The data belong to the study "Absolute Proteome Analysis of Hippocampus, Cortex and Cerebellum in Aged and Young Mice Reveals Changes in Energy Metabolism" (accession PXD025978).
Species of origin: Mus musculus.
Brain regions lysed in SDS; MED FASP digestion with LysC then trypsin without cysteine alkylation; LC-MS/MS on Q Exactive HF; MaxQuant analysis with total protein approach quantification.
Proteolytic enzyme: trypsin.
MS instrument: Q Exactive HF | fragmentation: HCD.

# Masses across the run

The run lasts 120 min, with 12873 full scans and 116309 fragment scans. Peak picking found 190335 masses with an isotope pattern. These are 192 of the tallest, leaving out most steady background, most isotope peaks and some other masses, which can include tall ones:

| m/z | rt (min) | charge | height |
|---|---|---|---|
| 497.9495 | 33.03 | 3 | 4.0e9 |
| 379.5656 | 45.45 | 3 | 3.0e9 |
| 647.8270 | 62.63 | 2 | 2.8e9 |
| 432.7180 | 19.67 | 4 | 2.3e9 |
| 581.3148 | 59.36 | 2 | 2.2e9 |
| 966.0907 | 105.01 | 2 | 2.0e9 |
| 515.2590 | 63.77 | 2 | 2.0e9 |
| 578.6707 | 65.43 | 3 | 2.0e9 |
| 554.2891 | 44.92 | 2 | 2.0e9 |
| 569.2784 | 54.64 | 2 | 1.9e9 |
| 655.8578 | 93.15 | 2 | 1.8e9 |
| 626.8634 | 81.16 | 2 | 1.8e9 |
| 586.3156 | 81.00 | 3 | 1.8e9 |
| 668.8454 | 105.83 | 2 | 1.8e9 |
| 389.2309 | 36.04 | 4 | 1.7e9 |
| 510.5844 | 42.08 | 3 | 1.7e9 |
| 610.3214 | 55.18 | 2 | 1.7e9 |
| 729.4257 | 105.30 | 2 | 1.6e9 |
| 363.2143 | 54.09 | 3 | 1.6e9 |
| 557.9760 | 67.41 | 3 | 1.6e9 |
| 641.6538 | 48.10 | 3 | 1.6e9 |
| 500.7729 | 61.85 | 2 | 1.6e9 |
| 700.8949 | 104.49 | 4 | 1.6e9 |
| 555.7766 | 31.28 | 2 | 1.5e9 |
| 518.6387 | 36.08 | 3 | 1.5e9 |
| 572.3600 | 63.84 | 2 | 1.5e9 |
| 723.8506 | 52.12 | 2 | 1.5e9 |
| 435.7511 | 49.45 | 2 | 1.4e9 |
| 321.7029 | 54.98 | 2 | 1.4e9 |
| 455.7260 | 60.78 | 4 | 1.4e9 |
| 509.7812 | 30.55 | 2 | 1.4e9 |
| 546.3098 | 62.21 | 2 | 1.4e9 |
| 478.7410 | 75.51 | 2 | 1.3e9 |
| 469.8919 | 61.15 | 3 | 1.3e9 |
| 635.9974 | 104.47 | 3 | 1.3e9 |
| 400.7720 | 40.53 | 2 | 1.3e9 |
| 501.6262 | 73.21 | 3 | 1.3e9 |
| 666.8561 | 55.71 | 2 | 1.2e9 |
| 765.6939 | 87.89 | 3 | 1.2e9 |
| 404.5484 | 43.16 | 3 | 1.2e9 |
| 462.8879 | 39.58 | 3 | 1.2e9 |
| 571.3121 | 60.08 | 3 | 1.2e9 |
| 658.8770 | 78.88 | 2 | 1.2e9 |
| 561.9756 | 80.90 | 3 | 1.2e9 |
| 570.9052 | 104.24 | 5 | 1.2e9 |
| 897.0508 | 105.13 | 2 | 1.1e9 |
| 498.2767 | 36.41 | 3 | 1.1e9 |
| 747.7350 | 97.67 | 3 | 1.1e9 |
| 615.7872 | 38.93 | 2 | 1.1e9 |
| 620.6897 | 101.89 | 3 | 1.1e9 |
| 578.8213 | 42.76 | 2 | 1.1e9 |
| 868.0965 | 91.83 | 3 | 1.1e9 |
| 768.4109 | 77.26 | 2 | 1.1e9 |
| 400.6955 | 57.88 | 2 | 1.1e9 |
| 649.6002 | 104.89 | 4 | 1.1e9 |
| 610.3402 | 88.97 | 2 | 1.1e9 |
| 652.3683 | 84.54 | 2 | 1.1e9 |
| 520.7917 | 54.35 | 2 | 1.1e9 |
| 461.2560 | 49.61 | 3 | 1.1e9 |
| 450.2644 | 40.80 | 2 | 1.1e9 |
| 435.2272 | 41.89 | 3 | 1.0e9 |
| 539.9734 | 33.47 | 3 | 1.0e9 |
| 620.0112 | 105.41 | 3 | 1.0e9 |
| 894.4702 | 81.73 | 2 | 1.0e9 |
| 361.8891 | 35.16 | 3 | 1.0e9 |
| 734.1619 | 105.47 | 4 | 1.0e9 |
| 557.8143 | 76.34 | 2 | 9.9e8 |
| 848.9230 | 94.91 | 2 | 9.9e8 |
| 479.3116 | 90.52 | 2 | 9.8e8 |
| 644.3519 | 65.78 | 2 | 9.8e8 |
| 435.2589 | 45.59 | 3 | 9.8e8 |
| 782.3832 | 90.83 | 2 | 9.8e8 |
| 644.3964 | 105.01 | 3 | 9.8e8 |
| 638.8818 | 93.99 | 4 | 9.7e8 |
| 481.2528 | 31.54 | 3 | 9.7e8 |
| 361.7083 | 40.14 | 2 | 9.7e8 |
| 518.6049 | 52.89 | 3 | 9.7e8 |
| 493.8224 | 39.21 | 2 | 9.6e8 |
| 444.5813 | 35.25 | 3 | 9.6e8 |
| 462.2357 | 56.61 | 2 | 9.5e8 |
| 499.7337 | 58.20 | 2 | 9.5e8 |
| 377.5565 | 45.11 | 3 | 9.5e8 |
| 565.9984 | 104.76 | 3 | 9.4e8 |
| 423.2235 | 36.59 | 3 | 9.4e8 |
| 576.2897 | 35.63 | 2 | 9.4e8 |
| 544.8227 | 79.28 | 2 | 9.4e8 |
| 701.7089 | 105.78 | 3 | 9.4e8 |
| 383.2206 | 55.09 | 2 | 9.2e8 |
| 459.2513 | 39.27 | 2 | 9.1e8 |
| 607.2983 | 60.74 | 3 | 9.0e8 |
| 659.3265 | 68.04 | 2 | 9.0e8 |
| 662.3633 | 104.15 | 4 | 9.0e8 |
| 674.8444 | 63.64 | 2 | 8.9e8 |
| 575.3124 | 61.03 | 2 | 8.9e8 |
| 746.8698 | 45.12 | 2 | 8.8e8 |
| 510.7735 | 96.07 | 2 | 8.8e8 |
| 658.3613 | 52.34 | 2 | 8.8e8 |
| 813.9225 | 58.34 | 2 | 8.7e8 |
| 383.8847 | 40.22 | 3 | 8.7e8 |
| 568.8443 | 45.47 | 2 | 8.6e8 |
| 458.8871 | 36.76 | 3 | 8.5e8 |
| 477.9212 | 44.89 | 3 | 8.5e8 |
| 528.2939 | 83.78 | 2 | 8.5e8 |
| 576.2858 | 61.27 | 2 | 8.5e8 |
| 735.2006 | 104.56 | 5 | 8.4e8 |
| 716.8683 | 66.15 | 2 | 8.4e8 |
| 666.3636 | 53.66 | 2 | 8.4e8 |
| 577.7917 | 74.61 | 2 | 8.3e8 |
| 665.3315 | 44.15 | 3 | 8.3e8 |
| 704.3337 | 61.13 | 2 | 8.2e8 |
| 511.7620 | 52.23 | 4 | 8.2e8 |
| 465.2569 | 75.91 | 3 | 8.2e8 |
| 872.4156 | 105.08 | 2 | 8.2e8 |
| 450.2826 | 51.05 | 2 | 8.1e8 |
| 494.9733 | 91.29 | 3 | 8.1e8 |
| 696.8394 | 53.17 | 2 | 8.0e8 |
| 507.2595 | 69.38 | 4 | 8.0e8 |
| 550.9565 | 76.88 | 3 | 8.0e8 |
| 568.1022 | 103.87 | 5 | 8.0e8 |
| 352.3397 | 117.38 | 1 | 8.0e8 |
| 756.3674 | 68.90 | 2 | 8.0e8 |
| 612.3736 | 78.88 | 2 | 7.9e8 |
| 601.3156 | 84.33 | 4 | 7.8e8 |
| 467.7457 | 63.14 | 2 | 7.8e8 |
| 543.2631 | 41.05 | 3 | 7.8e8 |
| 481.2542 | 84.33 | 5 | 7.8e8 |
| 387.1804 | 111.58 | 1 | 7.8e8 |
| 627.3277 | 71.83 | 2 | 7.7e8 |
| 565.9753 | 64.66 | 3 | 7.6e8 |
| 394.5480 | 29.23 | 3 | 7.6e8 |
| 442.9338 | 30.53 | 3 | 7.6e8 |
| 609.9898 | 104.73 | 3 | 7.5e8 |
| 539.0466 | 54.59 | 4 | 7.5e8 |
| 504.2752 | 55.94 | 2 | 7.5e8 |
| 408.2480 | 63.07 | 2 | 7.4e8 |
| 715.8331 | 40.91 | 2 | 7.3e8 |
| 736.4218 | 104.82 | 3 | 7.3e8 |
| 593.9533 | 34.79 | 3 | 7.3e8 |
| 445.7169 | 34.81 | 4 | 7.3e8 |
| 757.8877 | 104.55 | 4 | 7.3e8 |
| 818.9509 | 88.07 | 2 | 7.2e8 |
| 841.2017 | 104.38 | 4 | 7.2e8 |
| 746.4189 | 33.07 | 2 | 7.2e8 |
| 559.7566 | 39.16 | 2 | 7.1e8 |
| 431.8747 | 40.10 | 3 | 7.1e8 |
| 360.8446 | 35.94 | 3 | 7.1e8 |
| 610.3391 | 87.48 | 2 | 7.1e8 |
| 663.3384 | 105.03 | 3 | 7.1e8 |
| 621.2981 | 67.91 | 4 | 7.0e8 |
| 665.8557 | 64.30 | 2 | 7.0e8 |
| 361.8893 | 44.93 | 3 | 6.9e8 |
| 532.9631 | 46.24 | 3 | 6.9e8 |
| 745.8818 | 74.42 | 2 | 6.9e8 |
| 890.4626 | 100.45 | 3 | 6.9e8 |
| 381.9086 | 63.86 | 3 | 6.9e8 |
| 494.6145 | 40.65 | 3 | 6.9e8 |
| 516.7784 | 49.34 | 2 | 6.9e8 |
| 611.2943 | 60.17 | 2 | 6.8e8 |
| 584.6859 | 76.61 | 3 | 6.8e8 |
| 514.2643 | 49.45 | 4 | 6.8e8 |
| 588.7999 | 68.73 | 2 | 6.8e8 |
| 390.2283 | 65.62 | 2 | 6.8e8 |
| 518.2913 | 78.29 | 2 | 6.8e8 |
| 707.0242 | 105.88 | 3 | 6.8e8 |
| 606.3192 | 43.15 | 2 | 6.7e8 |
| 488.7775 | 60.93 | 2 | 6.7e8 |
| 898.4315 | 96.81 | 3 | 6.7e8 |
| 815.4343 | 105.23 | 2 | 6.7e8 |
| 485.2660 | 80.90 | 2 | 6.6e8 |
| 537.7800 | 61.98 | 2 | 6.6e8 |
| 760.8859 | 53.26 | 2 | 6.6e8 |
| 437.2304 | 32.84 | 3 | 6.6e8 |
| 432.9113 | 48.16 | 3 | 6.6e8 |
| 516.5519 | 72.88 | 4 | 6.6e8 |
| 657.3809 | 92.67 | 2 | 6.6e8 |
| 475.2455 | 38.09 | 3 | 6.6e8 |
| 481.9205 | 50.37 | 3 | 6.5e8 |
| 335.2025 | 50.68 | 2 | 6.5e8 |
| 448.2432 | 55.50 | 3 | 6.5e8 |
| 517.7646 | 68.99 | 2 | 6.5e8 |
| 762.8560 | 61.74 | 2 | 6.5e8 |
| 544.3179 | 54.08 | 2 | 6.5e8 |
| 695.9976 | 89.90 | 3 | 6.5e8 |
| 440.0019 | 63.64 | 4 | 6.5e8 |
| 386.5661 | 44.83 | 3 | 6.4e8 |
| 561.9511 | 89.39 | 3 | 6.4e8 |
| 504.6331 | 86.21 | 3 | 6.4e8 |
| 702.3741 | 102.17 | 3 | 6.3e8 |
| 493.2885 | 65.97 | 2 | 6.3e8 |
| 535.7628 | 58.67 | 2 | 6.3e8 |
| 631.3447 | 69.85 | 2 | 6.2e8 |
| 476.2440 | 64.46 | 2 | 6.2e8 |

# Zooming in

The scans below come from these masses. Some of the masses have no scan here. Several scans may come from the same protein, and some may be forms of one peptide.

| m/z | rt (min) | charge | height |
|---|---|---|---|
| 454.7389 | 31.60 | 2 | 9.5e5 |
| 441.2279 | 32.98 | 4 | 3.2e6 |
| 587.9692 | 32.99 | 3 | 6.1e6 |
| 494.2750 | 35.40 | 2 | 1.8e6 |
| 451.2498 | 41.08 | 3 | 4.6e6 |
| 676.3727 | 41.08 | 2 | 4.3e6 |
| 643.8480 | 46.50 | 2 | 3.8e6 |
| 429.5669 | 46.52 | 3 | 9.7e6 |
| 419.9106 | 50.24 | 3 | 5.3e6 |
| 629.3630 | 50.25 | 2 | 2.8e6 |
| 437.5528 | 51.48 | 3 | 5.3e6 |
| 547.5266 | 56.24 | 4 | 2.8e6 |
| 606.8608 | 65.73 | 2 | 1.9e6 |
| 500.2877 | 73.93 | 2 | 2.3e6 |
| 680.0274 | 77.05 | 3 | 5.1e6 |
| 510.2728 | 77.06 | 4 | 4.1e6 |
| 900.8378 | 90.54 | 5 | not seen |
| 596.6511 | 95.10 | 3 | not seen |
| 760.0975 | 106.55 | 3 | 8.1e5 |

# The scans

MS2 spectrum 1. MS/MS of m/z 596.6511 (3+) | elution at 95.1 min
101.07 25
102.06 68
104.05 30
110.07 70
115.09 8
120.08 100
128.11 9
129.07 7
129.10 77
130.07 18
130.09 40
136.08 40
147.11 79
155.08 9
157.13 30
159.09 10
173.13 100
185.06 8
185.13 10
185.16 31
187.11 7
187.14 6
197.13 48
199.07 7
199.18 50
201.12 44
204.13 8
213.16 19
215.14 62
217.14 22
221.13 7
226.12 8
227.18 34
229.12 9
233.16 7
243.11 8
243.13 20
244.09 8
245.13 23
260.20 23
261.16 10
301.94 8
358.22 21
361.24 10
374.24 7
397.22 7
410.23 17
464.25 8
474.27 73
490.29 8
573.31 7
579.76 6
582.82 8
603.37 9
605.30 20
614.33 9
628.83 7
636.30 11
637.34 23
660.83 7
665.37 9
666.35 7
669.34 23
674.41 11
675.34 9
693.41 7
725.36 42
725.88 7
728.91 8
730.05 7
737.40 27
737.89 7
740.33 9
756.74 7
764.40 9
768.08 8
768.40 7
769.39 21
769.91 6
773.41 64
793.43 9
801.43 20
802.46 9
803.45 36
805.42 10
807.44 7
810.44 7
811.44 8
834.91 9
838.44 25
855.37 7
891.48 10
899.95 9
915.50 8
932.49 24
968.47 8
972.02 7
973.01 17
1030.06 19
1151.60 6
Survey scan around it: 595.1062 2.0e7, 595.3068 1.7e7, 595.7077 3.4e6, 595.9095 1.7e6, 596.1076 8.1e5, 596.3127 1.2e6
Peptide candidates: {"EISERQLEEALETLK": "99%"}
Protein: Protein bicaudal D homolog 2 (Bicd2, Q921C5)
Annotated peaks: 147.11: y1, 129.10: y1-H2O, 102.06: a1, 773.41: y13++, 215.14: a2, 725.36: b6-H2O, 130.09: y1-NH3, 803.45: y7, 838.44: b7-H2O, 101.07: immonium Q, 932.49: y8, 260.20: y2, 243.13: b2, 674.41: y6, 361.24: y3, 603.37: y5, 764.40: y13-H2O++, 665.37: y11++, 490.29: y4, 968.47: b8-NH3

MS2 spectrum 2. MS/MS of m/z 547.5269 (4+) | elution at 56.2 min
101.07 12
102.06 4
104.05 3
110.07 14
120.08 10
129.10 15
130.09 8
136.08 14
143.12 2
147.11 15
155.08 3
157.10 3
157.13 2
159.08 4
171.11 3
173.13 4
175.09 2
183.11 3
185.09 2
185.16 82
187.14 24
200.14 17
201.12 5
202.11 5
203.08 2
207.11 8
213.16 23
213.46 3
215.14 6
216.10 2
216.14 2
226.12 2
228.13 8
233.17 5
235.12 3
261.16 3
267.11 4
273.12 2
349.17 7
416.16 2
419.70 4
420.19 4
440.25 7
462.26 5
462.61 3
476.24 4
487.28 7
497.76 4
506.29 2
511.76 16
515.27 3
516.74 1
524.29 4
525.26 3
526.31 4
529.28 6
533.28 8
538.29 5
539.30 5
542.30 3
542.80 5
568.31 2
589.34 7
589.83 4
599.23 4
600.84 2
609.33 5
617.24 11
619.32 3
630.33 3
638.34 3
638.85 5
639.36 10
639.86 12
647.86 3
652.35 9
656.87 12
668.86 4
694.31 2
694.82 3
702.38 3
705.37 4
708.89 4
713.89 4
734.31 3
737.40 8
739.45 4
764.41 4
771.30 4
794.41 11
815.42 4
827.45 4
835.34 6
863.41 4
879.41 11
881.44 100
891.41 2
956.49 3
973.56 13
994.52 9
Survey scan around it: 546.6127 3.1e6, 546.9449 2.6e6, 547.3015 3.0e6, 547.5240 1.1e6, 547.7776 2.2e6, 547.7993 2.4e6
Peptide candidates: {"SPQCSNPGLCVQPHHIGVSVK": "99%"}
Protein: Nuclear factor 1 A-type (Nfia, Q02780)
Annotated peaks: 147.11: y1, 129.10: y1-H2O, 110.07: immonium H, 973.56: y9, 101.07: immonium Q, 617.24: b6, 652.35: y12++, 130.09: y1-NH3, 737.40: y14++, 487.28: y9++, 542.80: y10-NH3++, 524.29: y15+++, 708.89: y13++, 771.30: b8, 599.23: b6-H2O, 739.45: y7, 542.30: y10-H2O++, 157.10: a2, 600.84: y11++, 185.09: b2, 416.16: b4

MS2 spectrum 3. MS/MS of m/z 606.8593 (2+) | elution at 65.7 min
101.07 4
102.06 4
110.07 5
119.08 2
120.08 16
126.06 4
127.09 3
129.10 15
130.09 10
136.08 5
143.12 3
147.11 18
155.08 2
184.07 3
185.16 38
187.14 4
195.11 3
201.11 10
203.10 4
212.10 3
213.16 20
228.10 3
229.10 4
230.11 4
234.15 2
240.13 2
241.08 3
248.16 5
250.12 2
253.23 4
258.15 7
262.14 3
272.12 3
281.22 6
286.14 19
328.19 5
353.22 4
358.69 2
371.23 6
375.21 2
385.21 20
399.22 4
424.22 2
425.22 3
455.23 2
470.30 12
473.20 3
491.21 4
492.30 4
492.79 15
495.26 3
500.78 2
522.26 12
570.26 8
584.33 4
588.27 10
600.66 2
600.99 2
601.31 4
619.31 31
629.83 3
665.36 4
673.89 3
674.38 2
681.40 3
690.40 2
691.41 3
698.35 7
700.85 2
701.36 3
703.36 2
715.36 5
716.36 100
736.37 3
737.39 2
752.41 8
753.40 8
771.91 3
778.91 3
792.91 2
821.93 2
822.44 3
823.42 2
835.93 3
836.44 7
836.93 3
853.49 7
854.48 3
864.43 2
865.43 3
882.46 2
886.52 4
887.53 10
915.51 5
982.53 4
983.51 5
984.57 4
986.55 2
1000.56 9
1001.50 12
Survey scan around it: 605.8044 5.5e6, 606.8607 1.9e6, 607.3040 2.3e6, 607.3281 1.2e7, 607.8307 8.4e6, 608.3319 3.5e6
Peptide candidates: {"VLFTALNHGLK": "90%"}
Protein: Sphingomyelin phosphodiesterase (Smpd1, Q04519)
Annotated peaks: 185.16: a2, 213.16: b2, 147.11: y1, 120.08: immonium F, 129.10: y1-H2O, 130.09: y1-NH3, 1000.56: y9, 853.49: y8, 110.07: immonium H, 681.40: y6, 500.78: y9++

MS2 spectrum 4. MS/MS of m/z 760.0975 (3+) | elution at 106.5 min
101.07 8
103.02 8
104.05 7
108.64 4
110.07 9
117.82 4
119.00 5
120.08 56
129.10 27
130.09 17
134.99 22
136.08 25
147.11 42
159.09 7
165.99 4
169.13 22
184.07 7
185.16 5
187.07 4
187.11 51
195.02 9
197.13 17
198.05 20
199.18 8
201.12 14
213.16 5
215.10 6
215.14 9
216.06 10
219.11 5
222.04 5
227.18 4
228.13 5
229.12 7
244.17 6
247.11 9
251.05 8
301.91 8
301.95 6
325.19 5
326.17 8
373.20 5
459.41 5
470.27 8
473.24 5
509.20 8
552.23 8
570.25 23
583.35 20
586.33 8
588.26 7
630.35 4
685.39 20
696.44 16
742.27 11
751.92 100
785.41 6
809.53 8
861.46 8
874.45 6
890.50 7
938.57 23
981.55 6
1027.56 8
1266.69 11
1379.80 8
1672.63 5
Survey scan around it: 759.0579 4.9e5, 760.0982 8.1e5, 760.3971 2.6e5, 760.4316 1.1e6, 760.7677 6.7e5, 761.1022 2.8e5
Peptide candidates: {"DVPVEFLVLNDVELIISHVK": "90%"}
Protein: Thioredoxin domain-containing protein 16 (Txndc16, Q7TN22)
Annotated peaks: 120.08: immonium F, 187.11: a2, 147.11: y1, 129.10: y1-H2O, 938.57: y8, 685.39: internal-PVEFLV, 583.35: y5, 130.09: y1-NH3, 696.44: y6, 1266.69: y11, 110.07: immonium H, 586.33: internal-PVEFL, 1379.80: y12, 470.27: y4, 326.17: internal-PVE, 809.53: y7, 215.10: b2, 473.24: internal-PVEF

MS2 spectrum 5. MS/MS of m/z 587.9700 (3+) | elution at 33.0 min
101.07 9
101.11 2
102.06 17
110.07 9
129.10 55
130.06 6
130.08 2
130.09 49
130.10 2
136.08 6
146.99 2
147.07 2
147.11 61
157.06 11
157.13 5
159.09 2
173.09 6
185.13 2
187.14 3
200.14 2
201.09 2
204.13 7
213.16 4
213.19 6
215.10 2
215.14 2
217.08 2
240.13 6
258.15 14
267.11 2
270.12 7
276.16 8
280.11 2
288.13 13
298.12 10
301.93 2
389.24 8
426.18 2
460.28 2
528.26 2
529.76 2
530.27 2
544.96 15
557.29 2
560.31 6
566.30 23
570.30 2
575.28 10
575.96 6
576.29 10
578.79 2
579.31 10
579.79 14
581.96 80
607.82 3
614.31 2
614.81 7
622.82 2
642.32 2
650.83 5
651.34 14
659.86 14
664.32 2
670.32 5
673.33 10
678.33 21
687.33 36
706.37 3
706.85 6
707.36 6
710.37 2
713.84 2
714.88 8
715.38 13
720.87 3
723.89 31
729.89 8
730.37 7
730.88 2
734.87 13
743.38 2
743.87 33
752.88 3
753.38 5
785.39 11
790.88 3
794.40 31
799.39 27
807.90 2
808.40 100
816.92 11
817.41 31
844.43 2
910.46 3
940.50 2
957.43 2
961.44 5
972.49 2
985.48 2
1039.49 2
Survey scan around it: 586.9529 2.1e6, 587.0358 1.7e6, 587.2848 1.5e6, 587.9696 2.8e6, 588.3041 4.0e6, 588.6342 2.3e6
Peptide candidates: {"EWQSSQRRVSELEK": "95%"}
Protein: Early endosome antigen 1 (Eea1, Q8BL66)
Annotated peaks: 808.40: b13++, 581.96: precursor-H2O+++, 147.11: y1, 129.10: y1-H2O, 130.09: y1-NH3, 687.33: b11++, 743.87: b12++, 723.89: y12++, 799.39: b13-H2O++, 678.33: b11-H2O++, 102.06: a1, 544.96: y13+++, 258.15: y2-H2O, 659.86: y11++, 651.34: y11-NH3++, 734.87: b12-H2O++, 715.38: y12-NH3++, 288.13: a2, 816.92: y13++, 298.12: b2-H2O, 101.07: immonium Q, 276.16: y2, 389.24: y3, 714.88: y12-H2O++, 607.82: y10-NH3++, 101.11: immonium K, 529.76: b8++, 426.18: b3-H2O, 159.09: immonium W, 622.82: b10++, 217.08: internal-SE, 570.30: b9-H2O++

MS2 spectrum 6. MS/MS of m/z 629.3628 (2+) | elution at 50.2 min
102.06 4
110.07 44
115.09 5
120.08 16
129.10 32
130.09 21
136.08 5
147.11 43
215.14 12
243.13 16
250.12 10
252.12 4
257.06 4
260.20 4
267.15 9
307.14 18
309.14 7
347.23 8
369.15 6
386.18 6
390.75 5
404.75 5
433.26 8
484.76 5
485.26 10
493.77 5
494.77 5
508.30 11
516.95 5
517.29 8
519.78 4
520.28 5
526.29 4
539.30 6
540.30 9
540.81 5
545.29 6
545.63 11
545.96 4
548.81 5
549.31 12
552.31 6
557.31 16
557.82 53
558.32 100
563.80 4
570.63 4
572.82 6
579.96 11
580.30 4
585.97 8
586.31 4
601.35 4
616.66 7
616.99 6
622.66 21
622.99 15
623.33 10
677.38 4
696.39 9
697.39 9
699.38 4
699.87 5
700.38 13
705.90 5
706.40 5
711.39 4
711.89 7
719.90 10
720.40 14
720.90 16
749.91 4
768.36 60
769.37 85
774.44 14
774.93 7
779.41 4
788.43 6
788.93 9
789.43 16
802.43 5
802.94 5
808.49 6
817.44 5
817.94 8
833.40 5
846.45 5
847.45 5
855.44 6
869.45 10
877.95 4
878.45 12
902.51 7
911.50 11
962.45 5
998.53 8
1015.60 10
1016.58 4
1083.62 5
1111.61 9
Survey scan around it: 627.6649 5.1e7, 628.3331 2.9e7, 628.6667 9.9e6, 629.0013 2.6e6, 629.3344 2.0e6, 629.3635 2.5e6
Peptide candidates: {"LELQGRVDSLK": "99%"}
Protein: Early endosome antigen 1 (Eea1, Q8BL66)
Annotated peaks: 147.11: y1, 129.10: y1-H2O, 130.09: y1-NH3, 243.13: b2, 774.44: y7, 215.14: a2, 508.30: y9++, 911.50: b8, 1015.60: y9, 697.39: b6, 1111.61: b10, 998.53: b9, 347.23: y3, 902.51: y8, 572.82: y10++, 1083.62: a10, 102.06: immonium E, 260.20: y2

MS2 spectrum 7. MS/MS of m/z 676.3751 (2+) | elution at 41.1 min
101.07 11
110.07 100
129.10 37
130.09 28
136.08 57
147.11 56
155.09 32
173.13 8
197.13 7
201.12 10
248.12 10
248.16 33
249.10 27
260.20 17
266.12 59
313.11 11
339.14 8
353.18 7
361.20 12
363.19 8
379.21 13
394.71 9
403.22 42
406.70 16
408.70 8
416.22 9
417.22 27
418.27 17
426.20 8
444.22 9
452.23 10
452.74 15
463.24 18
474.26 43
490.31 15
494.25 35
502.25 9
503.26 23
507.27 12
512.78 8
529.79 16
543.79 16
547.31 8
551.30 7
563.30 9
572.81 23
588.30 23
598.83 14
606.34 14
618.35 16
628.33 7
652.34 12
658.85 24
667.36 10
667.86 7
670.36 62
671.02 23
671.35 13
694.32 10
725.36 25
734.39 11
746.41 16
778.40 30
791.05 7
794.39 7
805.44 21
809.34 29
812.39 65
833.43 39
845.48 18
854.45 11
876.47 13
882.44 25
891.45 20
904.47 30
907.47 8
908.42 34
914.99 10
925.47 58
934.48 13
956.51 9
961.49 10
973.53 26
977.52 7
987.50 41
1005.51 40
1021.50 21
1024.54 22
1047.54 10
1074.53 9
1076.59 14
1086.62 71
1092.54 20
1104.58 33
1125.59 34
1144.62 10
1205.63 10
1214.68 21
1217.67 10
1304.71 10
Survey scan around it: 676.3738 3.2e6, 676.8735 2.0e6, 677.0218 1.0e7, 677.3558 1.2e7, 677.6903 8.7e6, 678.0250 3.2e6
Peptide candidates: {"HQLQVQAESALK": "90%"}
Protein: Early endosome antigen 1 (Eea1, Q8BL66)
Annotated peaks: 110.07: immonium H, 1086.62: y10, 266.12: b2, 147.11: y1, 403.22: b7++, 129.10: y1-H2O, 130.09: y1-NH3, 249.10: b2-NH3, 973.53: y9, 1021.50: b9, 1214.68: y11, 805.44: b7, 1092.54: b10, 845.48: y8, 260.20: y2, 418.27: y4, 746.41: y7, 618.35: y6, 598.83: y11-H2O++, 606.34: b5, 934.48: b8, 379.21: b3, 361.20: b3-H2O, 507.27: b4, 734.39: b6, 101.07: immonium Q, 667.36: precursor-H2O++, 248.12: b2-H2O, 1205.63: b11, 956.51: y9-NH3, 502.25: b9-H2O++, 394.71: b7-NH3++, 1074.53: b10-H2O, 547.31: y5, 667.86: precursor-NH3++
Probable second peptide in the scan: LARASGNYATVISHNPETK (3+, m/z 677.02): 248.16: y2, 474.26: y4, 588.30: y5, 670.36: b7, 725.36: y6, 812.39: y7, 833.43: b8, 904.47: b9, 925.47: y8, 1005.51: b10, 1024.54: y9, 1104.58: b11, 1125.59: y10, 1217.67: b12

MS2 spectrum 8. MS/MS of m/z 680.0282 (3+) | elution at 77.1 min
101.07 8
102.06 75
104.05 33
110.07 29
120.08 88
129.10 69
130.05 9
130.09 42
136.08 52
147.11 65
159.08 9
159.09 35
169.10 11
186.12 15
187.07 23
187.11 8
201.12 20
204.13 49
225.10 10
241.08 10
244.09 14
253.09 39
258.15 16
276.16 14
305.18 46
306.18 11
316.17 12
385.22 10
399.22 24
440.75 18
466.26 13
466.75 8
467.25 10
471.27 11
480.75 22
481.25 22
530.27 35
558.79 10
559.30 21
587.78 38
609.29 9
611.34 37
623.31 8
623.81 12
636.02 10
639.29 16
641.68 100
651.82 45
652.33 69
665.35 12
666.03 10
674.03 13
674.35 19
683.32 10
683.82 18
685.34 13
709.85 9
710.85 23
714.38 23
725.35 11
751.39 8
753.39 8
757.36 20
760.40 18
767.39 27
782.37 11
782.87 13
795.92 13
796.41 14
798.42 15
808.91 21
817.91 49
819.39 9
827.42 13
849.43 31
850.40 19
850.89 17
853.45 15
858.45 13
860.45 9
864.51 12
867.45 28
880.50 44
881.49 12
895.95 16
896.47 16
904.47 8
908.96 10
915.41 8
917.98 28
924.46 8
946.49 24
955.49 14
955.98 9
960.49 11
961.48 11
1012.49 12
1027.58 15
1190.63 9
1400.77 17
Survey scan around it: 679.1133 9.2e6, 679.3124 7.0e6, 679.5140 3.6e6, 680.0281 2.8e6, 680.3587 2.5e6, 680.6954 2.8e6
Peptide candidates: {"DIRPEYREDFVLTVTGK": "99%"}
Protein: Nuclear factor 1 A-type (Nfia, Q02780)
Annotated peaks: 641.68: y16+++, 120.08: immonium F, 102.06: immonium E, 129.10: y1-H2O, 147.11: y1, 136.08: immonium Y, 817.91: b13++, 204.13: y2, 305.18: y3, 130.09: y1-NH3, 587.78: b9++, 530.27: b8++, 867.45: b14++, 917.98: b15++, 767.39: b12++, 946.49: b16++, 714.38: y12++, 710.85: b11++, 808.91: b13-H2O++, 201.12: a2, 757.36: b6-NH3, 674.35: precursor-NH3+++, 258.15: internal-VTG, 896.47: y15-H2O++, 186.12: y2-H2O, 827.42: y14++, 674.03: precursor-H2O+++, 858.45: b14-H2O++, 864.51: y8, 908.96: b15-H2O++, 385.22: b3, 187.11: y2-NH3
Probable second peptide in the scan: DHPAFAPLYFPTELHRK (3+, m/z 680.36): 253.09: b2, 639.29: b6, 880.50: y7, 1012.49: b9, 1190.63: y9, 1400.77: y11

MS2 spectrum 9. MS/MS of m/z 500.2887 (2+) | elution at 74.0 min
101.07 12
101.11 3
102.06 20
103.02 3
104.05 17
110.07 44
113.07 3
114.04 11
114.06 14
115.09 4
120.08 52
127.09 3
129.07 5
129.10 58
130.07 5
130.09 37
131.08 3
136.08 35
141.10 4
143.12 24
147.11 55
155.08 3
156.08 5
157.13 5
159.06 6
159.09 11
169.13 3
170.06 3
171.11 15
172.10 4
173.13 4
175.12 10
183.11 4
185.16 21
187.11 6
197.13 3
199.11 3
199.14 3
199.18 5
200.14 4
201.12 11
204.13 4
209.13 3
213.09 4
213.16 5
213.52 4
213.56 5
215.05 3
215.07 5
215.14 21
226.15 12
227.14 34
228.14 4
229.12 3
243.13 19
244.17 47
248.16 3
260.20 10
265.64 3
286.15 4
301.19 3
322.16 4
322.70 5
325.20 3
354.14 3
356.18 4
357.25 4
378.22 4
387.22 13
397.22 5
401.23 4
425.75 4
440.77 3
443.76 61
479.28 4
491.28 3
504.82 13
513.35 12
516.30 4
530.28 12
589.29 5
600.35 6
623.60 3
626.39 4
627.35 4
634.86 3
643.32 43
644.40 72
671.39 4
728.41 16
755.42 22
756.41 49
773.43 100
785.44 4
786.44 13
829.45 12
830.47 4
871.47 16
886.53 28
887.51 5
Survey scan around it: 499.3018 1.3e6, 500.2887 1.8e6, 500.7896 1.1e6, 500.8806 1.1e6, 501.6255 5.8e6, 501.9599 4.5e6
Peptide candidates: {"(ac)-ALEMRLPK": "99%"}
Protein: Exosome complex component RRP4 (Exosc2, Q8VBV3)
Annotated peaks: 773.43: y6, 644.40: y5, 443.76: y7++, 129.10: y1-H2O, 147.11: y1, 756.41: b6, 244.17: y2, 643.32: b5, 130.09: y1-NH3, 227.14: b2, 886.53: y7, 755.42: y6-H2O, 215.14: internal-LE-CO, 102.06: immonium E, 243.13: internal-LE, 104.05: immonium M, 728.41: a6, 114.06: b1, 387.22: y6++, 513.35: y4, 226.15: y2-H2O, 530.28: internal-LEMR, 322.70: y5++, 322.16: b5++, 378.22: y6-H2O++, 401.23: internal-MRL, 357.25: y3, 356.18: b3, 209.13: b2-H2O, 491.28: precursor-H2O++, 199.14: a2, 101.11: immonium K

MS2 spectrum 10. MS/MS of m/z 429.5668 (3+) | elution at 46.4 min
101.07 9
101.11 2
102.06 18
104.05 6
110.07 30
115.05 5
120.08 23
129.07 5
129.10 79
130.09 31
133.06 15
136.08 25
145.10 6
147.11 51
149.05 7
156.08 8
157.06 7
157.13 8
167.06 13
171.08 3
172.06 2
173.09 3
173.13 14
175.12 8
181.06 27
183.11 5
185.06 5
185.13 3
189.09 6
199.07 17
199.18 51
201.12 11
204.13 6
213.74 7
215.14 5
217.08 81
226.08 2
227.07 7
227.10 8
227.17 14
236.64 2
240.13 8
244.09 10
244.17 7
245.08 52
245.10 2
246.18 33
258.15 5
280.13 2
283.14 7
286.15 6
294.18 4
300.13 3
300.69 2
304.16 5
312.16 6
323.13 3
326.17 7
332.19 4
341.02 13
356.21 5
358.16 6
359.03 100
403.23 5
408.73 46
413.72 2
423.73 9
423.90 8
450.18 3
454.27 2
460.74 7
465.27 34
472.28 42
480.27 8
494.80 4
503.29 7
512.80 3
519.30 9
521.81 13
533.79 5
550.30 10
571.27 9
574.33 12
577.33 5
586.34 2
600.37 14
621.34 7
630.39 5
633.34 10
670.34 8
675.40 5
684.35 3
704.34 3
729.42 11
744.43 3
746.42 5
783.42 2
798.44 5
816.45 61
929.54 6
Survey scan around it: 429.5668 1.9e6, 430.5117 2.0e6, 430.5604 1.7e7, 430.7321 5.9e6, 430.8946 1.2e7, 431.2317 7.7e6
Peptide candidates: {"DELLSEKPEVK": "99%"}
Protein: Nuclear factor 1 A-type (Nfia, Q02780)
Annotated peaks: 217.08: a2, 129.10: y1-H2O, 816.45: y7, 245.08: b2, 147.11: y1, 408.73: y7++, 472.28: y4, 465.27: y8++, 246.18: y2, 130.09: y1-NH3, 102.06: immonium E, 600.37: y5, 521.81: y9++, 729.42: y6, 227.07: b2-H2O, 326.17: internal-PEV, 358.16: b3, 929.54: y8, 798.44: y7-H2O, 356.21: y6-H2O++, 577.33: y10-H2O++, 512.80: y9-H2O++, 454.27: y4-H2O, 101.11: immonium K, 236.64: y4++, 300.69: y5++

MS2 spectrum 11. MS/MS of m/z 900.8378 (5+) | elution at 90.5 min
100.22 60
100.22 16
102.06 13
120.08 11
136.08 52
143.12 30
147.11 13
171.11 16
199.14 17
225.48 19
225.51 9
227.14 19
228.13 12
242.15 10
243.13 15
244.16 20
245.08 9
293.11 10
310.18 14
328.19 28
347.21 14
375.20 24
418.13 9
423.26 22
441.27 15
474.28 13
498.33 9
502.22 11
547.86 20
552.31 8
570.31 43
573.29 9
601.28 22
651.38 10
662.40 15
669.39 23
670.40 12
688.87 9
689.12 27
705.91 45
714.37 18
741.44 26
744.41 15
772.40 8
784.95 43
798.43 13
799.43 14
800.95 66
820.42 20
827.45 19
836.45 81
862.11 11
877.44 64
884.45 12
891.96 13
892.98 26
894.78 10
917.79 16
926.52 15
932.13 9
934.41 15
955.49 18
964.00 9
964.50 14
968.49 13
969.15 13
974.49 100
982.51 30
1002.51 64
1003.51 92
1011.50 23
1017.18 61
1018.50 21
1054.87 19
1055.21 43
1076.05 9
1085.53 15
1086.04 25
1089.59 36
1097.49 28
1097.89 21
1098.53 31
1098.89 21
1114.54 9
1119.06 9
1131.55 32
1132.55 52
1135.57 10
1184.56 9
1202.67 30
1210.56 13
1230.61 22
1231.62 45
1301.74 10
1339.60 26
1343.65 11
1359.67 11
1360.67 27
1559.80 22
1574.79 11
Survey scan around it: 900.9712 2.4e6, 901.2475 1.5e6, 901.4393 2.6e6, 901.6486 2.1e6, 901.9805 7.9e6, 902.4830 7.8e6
Peptide candidates: unknown

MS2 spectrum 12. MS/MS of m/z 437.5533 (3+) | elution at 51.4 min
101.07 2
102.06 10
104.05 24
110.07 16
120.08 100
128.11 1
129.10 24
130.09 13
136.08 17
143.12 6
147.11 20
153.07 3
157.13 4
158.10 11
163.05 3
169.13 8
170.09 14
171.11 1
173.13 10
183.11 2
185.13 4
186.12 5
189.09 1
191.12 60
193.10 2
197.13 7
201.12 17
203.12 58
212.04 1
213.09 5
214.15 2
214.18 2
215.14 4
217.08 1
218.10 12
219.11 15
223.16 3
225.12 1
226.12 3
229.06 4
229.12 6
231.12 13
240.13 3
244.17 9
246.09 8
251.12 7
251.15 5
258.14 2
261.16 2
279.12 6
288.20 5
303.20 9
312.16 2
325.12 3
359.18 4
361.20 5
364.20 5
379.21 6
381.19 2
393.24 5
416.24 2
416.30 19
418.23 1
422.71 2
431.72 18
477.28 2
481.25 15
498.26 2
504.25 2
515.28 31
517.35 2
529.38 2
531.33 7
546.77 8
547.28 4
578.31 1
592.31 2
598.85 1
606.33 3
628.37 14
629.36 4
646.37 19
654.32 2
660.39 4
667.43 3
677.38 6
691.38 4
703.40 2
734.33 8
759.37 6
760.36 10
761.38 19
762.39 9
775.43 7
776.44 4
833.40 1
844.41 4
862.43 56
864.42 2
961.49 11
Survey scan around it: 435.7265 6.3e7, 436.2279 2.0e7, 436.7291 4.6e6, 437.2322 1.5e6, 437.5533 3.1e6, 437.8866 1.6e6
Peptide candidates: {"AFMVTDDDIRK": "99%"}
Protein: Methyl-CpG-binding domain protein 3 (Mbd3, Q9Z2D8)
Annotated peaks: 120.08: immonium F, 191.12: a2, 203.12: internal-MV-CO, 862.43: y7, 104.05: immonium M, 129.10: y1-H2O, 147.11: y1, 761.38: y6, 416.30: y3, 431.72: y7++, 201.12: internal-VT, 219.11: b2, 481.25: y8++, 130.09: y1-NH3, 231.12: internal-MV, 961.49: y8, 173.13: internal-VT-CO, 546.77: y9++, 251.12: internal-FM-CO, 531.33: y4, 229.12: internal-DI, 279.12: internal-FM, 844.41: y7-H2O, 381.19: y6++, 422.71: y7-H2O++, 183.11: internal-VT-H2O, 217.08: internal-TD, 189.09: internal-TD-CO

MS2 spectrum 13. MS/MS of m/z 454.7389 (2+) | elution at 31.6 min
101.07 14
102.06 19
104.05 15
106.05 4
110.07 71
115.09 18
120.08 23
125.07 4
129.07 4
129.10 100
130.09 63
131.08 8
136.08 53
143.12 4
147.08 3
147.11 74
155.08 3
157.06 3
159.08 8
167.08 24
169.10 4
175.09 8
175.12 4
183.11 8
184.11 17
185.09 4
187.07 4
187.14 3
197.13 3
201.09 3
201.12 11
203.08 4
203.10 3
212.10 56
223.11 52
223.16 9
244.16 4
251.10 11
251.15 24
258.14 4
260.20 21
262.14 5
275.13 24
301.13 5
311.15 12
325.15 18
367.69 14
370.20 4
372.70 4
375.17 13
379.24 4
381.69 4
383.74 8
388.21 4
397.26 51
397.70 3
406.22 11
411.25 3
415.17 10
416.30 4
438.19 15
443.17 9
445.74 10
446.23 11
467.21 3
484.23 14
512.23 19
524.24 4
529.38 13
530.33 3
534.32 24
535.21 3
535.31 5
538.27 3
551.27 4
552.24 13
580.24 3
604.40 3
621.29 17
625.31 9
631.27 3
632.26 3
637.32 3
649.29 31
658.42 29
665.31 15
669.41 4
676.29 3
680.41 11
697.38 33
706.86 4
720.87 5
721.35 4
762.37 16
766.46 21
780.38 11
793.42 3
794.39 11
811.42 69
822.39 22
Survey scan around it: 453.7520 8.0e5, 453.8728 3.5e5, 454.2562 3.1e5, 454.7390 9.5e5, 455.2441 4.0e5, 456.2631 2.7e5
Peptide candidates: {"PNYHHLK": "90%"}
Protein: Dynactin subunit 6 (Dctn6, Q9WUB4)
Annotated peaks: 129.10: y1-H2O, 147.11: y1, 110.07: immonium H, 811.42: y6, 130.09: y1-NH3, 212.10: b2, 136.08: immonium Y, 397.26: y3, 697.38: y5, 649.29: b5, 534.32: y4, 251.15: internal-HL, 275.13: internal-HH, 260.20: y2, 512.23: b4, 325.15: b5++, 621.29: a5, 184.11: a2, 762.37: b6, 438.19: internal-YHH, 484.23: a4, 552.24: internal-NYHH, 375.17: b3, 406.22: y6++, 794.39: y6-NH3, 446.23: precursor-NH3++, 415.17: internal-NYH, 223.16: internal-HL-CO, 301.13: internal-YH, 551.27: internal-YHHL, 381.69: b6++, 379.24: y3-H2O, 631.27: b5-H2O, 397.70: y6-NH3++, 632.26: b5-NH3

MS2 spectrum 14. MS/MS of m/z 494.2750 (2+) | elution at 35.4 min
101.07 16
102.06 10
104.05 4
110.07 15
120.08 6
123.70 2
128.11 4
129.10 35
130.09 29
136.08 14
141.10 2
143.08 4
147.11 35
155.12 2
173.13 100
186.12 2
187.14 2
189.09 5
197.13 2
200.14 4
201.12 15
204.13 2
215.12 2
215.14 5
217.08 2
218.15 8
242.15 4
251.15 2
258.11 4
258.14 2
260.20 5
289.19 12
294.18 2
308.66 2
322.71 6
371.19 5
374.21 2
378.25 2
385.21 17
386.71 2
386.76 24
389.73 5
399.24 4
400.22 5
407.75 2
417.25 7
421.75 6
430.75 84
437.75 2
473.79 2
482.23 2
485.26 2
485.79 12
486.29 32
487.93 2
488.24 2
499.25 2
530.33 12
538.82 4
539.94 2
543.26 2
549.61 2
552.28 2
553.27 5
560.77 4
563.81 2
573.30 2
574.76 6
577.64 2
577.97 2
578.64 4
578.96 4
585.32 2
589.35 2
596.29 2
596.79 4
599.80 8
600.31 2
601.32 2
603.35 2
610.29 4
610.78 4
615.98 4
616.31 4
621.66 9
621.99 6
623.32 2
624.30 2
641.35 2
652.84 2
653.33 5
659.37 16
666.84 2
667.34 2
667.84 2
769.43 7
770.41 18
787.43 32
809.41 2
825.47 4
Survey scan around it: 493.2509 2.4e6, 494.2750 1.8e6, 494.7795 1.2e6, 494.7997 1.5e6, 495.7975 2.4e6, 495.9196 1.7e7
Peptide candidates: {"SIQELQAAK": "90%"}
Protein: Early endosome antigen 1 (Eea1, Q8BL66)
Annotated peaks: 173.13: a2, 129.10: y1-H2O, 147.11: y1, 787.43: y7, 130.09: y1-NH3, 770.41: b7, 385.21: y7-H2O++, 101.07: immonium Q, 659.37: y6, 201.12: b2, 289.19: y3, 530.33: y5, 102.06: immonium E, 218.15: y2, 769.43: y7-H2O, 417.25: y4, 371.19: internal-IQE, 400.22: y4-NH3, 200.14: y2-H2O, 399.24: y4-H2O, 499.25: internal-QELQ

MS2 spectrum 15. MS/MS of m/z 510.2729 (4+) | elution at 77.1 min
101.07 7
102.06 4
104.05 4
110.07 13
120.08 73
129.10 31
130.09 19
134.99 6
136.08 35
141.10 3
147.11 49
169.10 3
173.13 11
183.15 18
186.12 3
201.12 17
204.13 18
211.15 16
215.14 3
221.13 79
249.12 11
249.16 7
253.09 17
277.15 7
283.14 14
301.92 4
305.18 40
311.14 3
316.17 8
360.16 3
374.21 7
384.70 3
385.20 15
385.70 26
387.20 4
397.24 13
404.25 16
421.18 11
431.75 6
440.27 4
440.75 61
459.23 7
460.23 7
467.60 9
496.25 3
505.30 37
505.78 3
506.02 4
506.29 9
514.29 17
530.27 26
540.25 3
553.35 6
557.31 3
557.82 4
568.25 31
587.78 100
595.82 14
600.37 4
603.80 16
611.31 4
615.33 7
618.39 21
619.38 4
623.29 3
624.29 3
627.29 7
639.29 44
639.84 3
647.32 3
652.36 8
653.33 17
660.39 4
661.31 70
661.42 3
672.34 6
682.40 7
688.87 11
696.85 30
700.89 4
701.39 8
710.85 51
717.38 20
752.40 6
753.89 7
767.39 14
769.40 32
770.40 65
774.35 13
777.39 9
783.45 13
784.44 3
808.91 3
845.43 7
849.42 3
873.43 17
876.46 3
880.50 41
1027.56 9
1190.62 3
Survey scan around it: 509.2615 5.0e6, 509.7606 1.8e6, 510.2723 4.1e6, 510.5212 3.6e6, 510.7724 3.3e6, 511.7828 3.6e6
Same neutral mass as scan 8, at another charge and at about the same time. Recurring here: that scan's b8++, b9++, b11++, b12++, y1, y2 and y3.
Peptide candidates: {"DIRPEYREDFVLTVTGK": "99%"}
Protein: Nuclear factor 1 A-type (Nfia, Q02780)
Annotated peaks: 587.78: b9++, 120.08: immonium F, 661.31: b10++, 770.40: y13-NH3++, 710.85: b11++, 147.11: y1, 305.18: y3, 505.30: y5, 136.08: immonium Y, 129.10: y1-H2O, 530.27: b8++, 618.39: y6, 130.09: y1-NH3, 204.13: y2, 201.12: a2, 404.25: y4, 767.39: b12++, 102.06: immonium E, 506.02: precursor-NH3++++, 611.31: b5, 600.37: y6-H2O, 808.91: b13-H2O++, 186.12: y2-H2O, 215.14: internal-LT, 505.78: precursor-H2O++++
Probable second peptide in the scan: DHPAFAPLYFPTELHRK (4+, m/z 510.52): 253.09: b2, 421.18: b4, 440.27: y3, 553.35: y4, 568.25: b5, 639.29: b6, 682.40: y5, 783.45: y6, 849.42: b8, 880.50: y7

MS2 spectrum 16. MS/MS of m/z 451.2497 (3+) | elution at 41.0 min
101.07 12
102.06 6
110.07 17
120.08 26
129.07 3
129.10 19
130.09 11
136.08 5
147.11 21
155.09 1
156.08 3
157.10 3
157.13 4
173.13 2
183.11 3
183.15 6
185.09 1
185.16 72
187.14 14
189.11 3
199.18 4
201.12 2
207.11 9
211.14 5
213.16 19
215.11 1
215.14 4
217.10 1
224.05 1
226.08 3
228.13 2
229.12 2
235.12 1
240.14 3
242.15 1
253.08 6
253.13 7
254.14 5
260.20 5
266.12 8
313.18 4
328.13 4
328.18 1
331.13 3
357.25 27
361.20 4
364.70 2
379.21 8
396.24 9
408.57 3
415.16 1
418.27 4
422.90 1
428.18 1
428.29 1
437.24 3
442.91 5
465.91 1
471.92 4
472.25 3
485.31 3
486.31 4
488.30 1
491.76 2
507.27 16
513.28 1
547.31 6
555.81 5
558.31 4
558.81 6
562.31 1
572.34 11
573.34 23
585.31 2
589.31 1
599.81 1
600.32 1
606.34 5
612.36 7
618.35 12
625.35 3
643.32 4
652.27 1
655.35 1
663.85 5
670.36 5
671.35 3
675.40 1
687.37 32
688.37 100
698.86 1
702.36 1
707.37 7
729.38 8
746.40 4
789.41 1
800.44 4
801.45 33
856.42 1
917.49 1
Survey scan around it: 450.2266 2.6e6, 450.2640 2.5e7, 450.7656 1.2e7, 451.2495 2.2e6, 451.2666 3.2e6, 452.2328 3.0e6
The same neutral mass as scan 7, in a different charge state and at about the same time. Recurring here: that scan's b4, b5, y1, y2, y4, y5, y6 and y7.
Peptide candidates: {"HQLQVQAESALK": "99%"}
Protein: Early endosome antigen 1 (Eea1, Q8BL66)
Annotated peaks: 147.11: y1, 129.10: y1-H2O, 110.07: immonium H, 507.27: b4, 618.35: y6, 101.07: immonium Q, 130.09: y1-NH3, 379.21: b3, 266.12: b2, 729.38: y7-NH3, 102.06: immonium E, 547.31: y5, 260.20: y2, 606.34: b5, 254.14: b4++, 361.20: b3-H2O, 746.40: y7, 418.27: y4, 364.70: y7-H2O++, 201.12: y4-NH3++, 589.31: b5-NH3
Probable second peptide in the scan: VLDSGAPIK (2+, m/z 450.26): 213.16: b2, 328.18: b3, 357.25: y3, 428.29: y4, 485.31: y5, 572.34: y6, 687.37: y7

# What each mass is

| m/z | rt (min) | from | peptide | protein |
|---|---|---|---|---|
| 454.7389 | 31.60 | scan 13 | PNYHHLK | Dctn6 |
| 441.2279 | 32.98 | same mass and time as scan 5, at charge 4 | EWQSSQRRVSELEK | Eea1 |
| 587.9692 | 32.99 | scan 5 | EWQSSQRRVSELEK | Eea1 |
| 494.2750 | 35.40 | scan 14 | SIQELQAAK | Eea1 |
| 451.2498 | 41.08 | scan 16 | HQLQVQAESALK | Eea1 |
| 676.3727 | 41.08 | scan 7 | HQLQVQAESALK | Eea1 |
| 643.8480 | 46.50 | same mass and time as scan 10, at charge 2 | DELLSEKPEVK | Nfia |
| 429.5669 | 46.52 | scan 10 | DELLSEKPEVK | Nfia |
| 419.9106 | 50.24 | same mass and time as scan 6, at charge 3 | LELQGRVDSLK | Eea1 |
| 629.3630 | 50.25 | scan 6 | LELQGRVDSLK | Eea1 |
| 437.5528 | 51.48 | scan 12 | AFMVTDDDIRK | Mbd3 |
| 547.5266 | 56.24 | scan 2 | SPQCSNPGLCVQPHHIGVSVK | Nfia |
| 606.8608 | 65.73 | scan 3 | VLFTALNHGLK | Smpd1 |
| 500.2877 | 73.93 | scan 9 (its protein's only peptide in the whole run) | (ac)-ALEMRLPK | Exosc2 (rests on one peptide) |
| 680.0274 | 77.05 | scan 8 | DIRPEYREDFVLTVTGK | Nfia |
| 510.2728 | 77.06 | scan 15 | DIRPEYREDFVLTVTGK | Nfia |
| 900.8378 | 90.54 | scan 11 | unknown | - |
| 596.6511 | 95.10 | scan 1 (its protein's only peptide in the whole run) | EISERQLEEALETLK | Bicd2 (rests on one peptide) |
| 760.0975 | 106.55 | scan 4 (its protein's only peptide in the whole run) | DVPVEFLVLNDVELIISHVK | Txndc16 (rests on one peptide) |

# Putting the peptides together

- Scans 2, 8, 10 and 15: 3 peptides of Nuclear factor 1 A-type (Nfia, Q02780). These scans cover residues 81-91, 105-121 and 176-196 of its 532 residues.
- Scans 5, 6, 7, 14 and 16: 4 peptides of Early endosome antigen 1 (Eea1, Q8BL66). These scans cover residues 899-910, 1076-1084, 1173-1183 and 1256-1269 of its 1411 residues.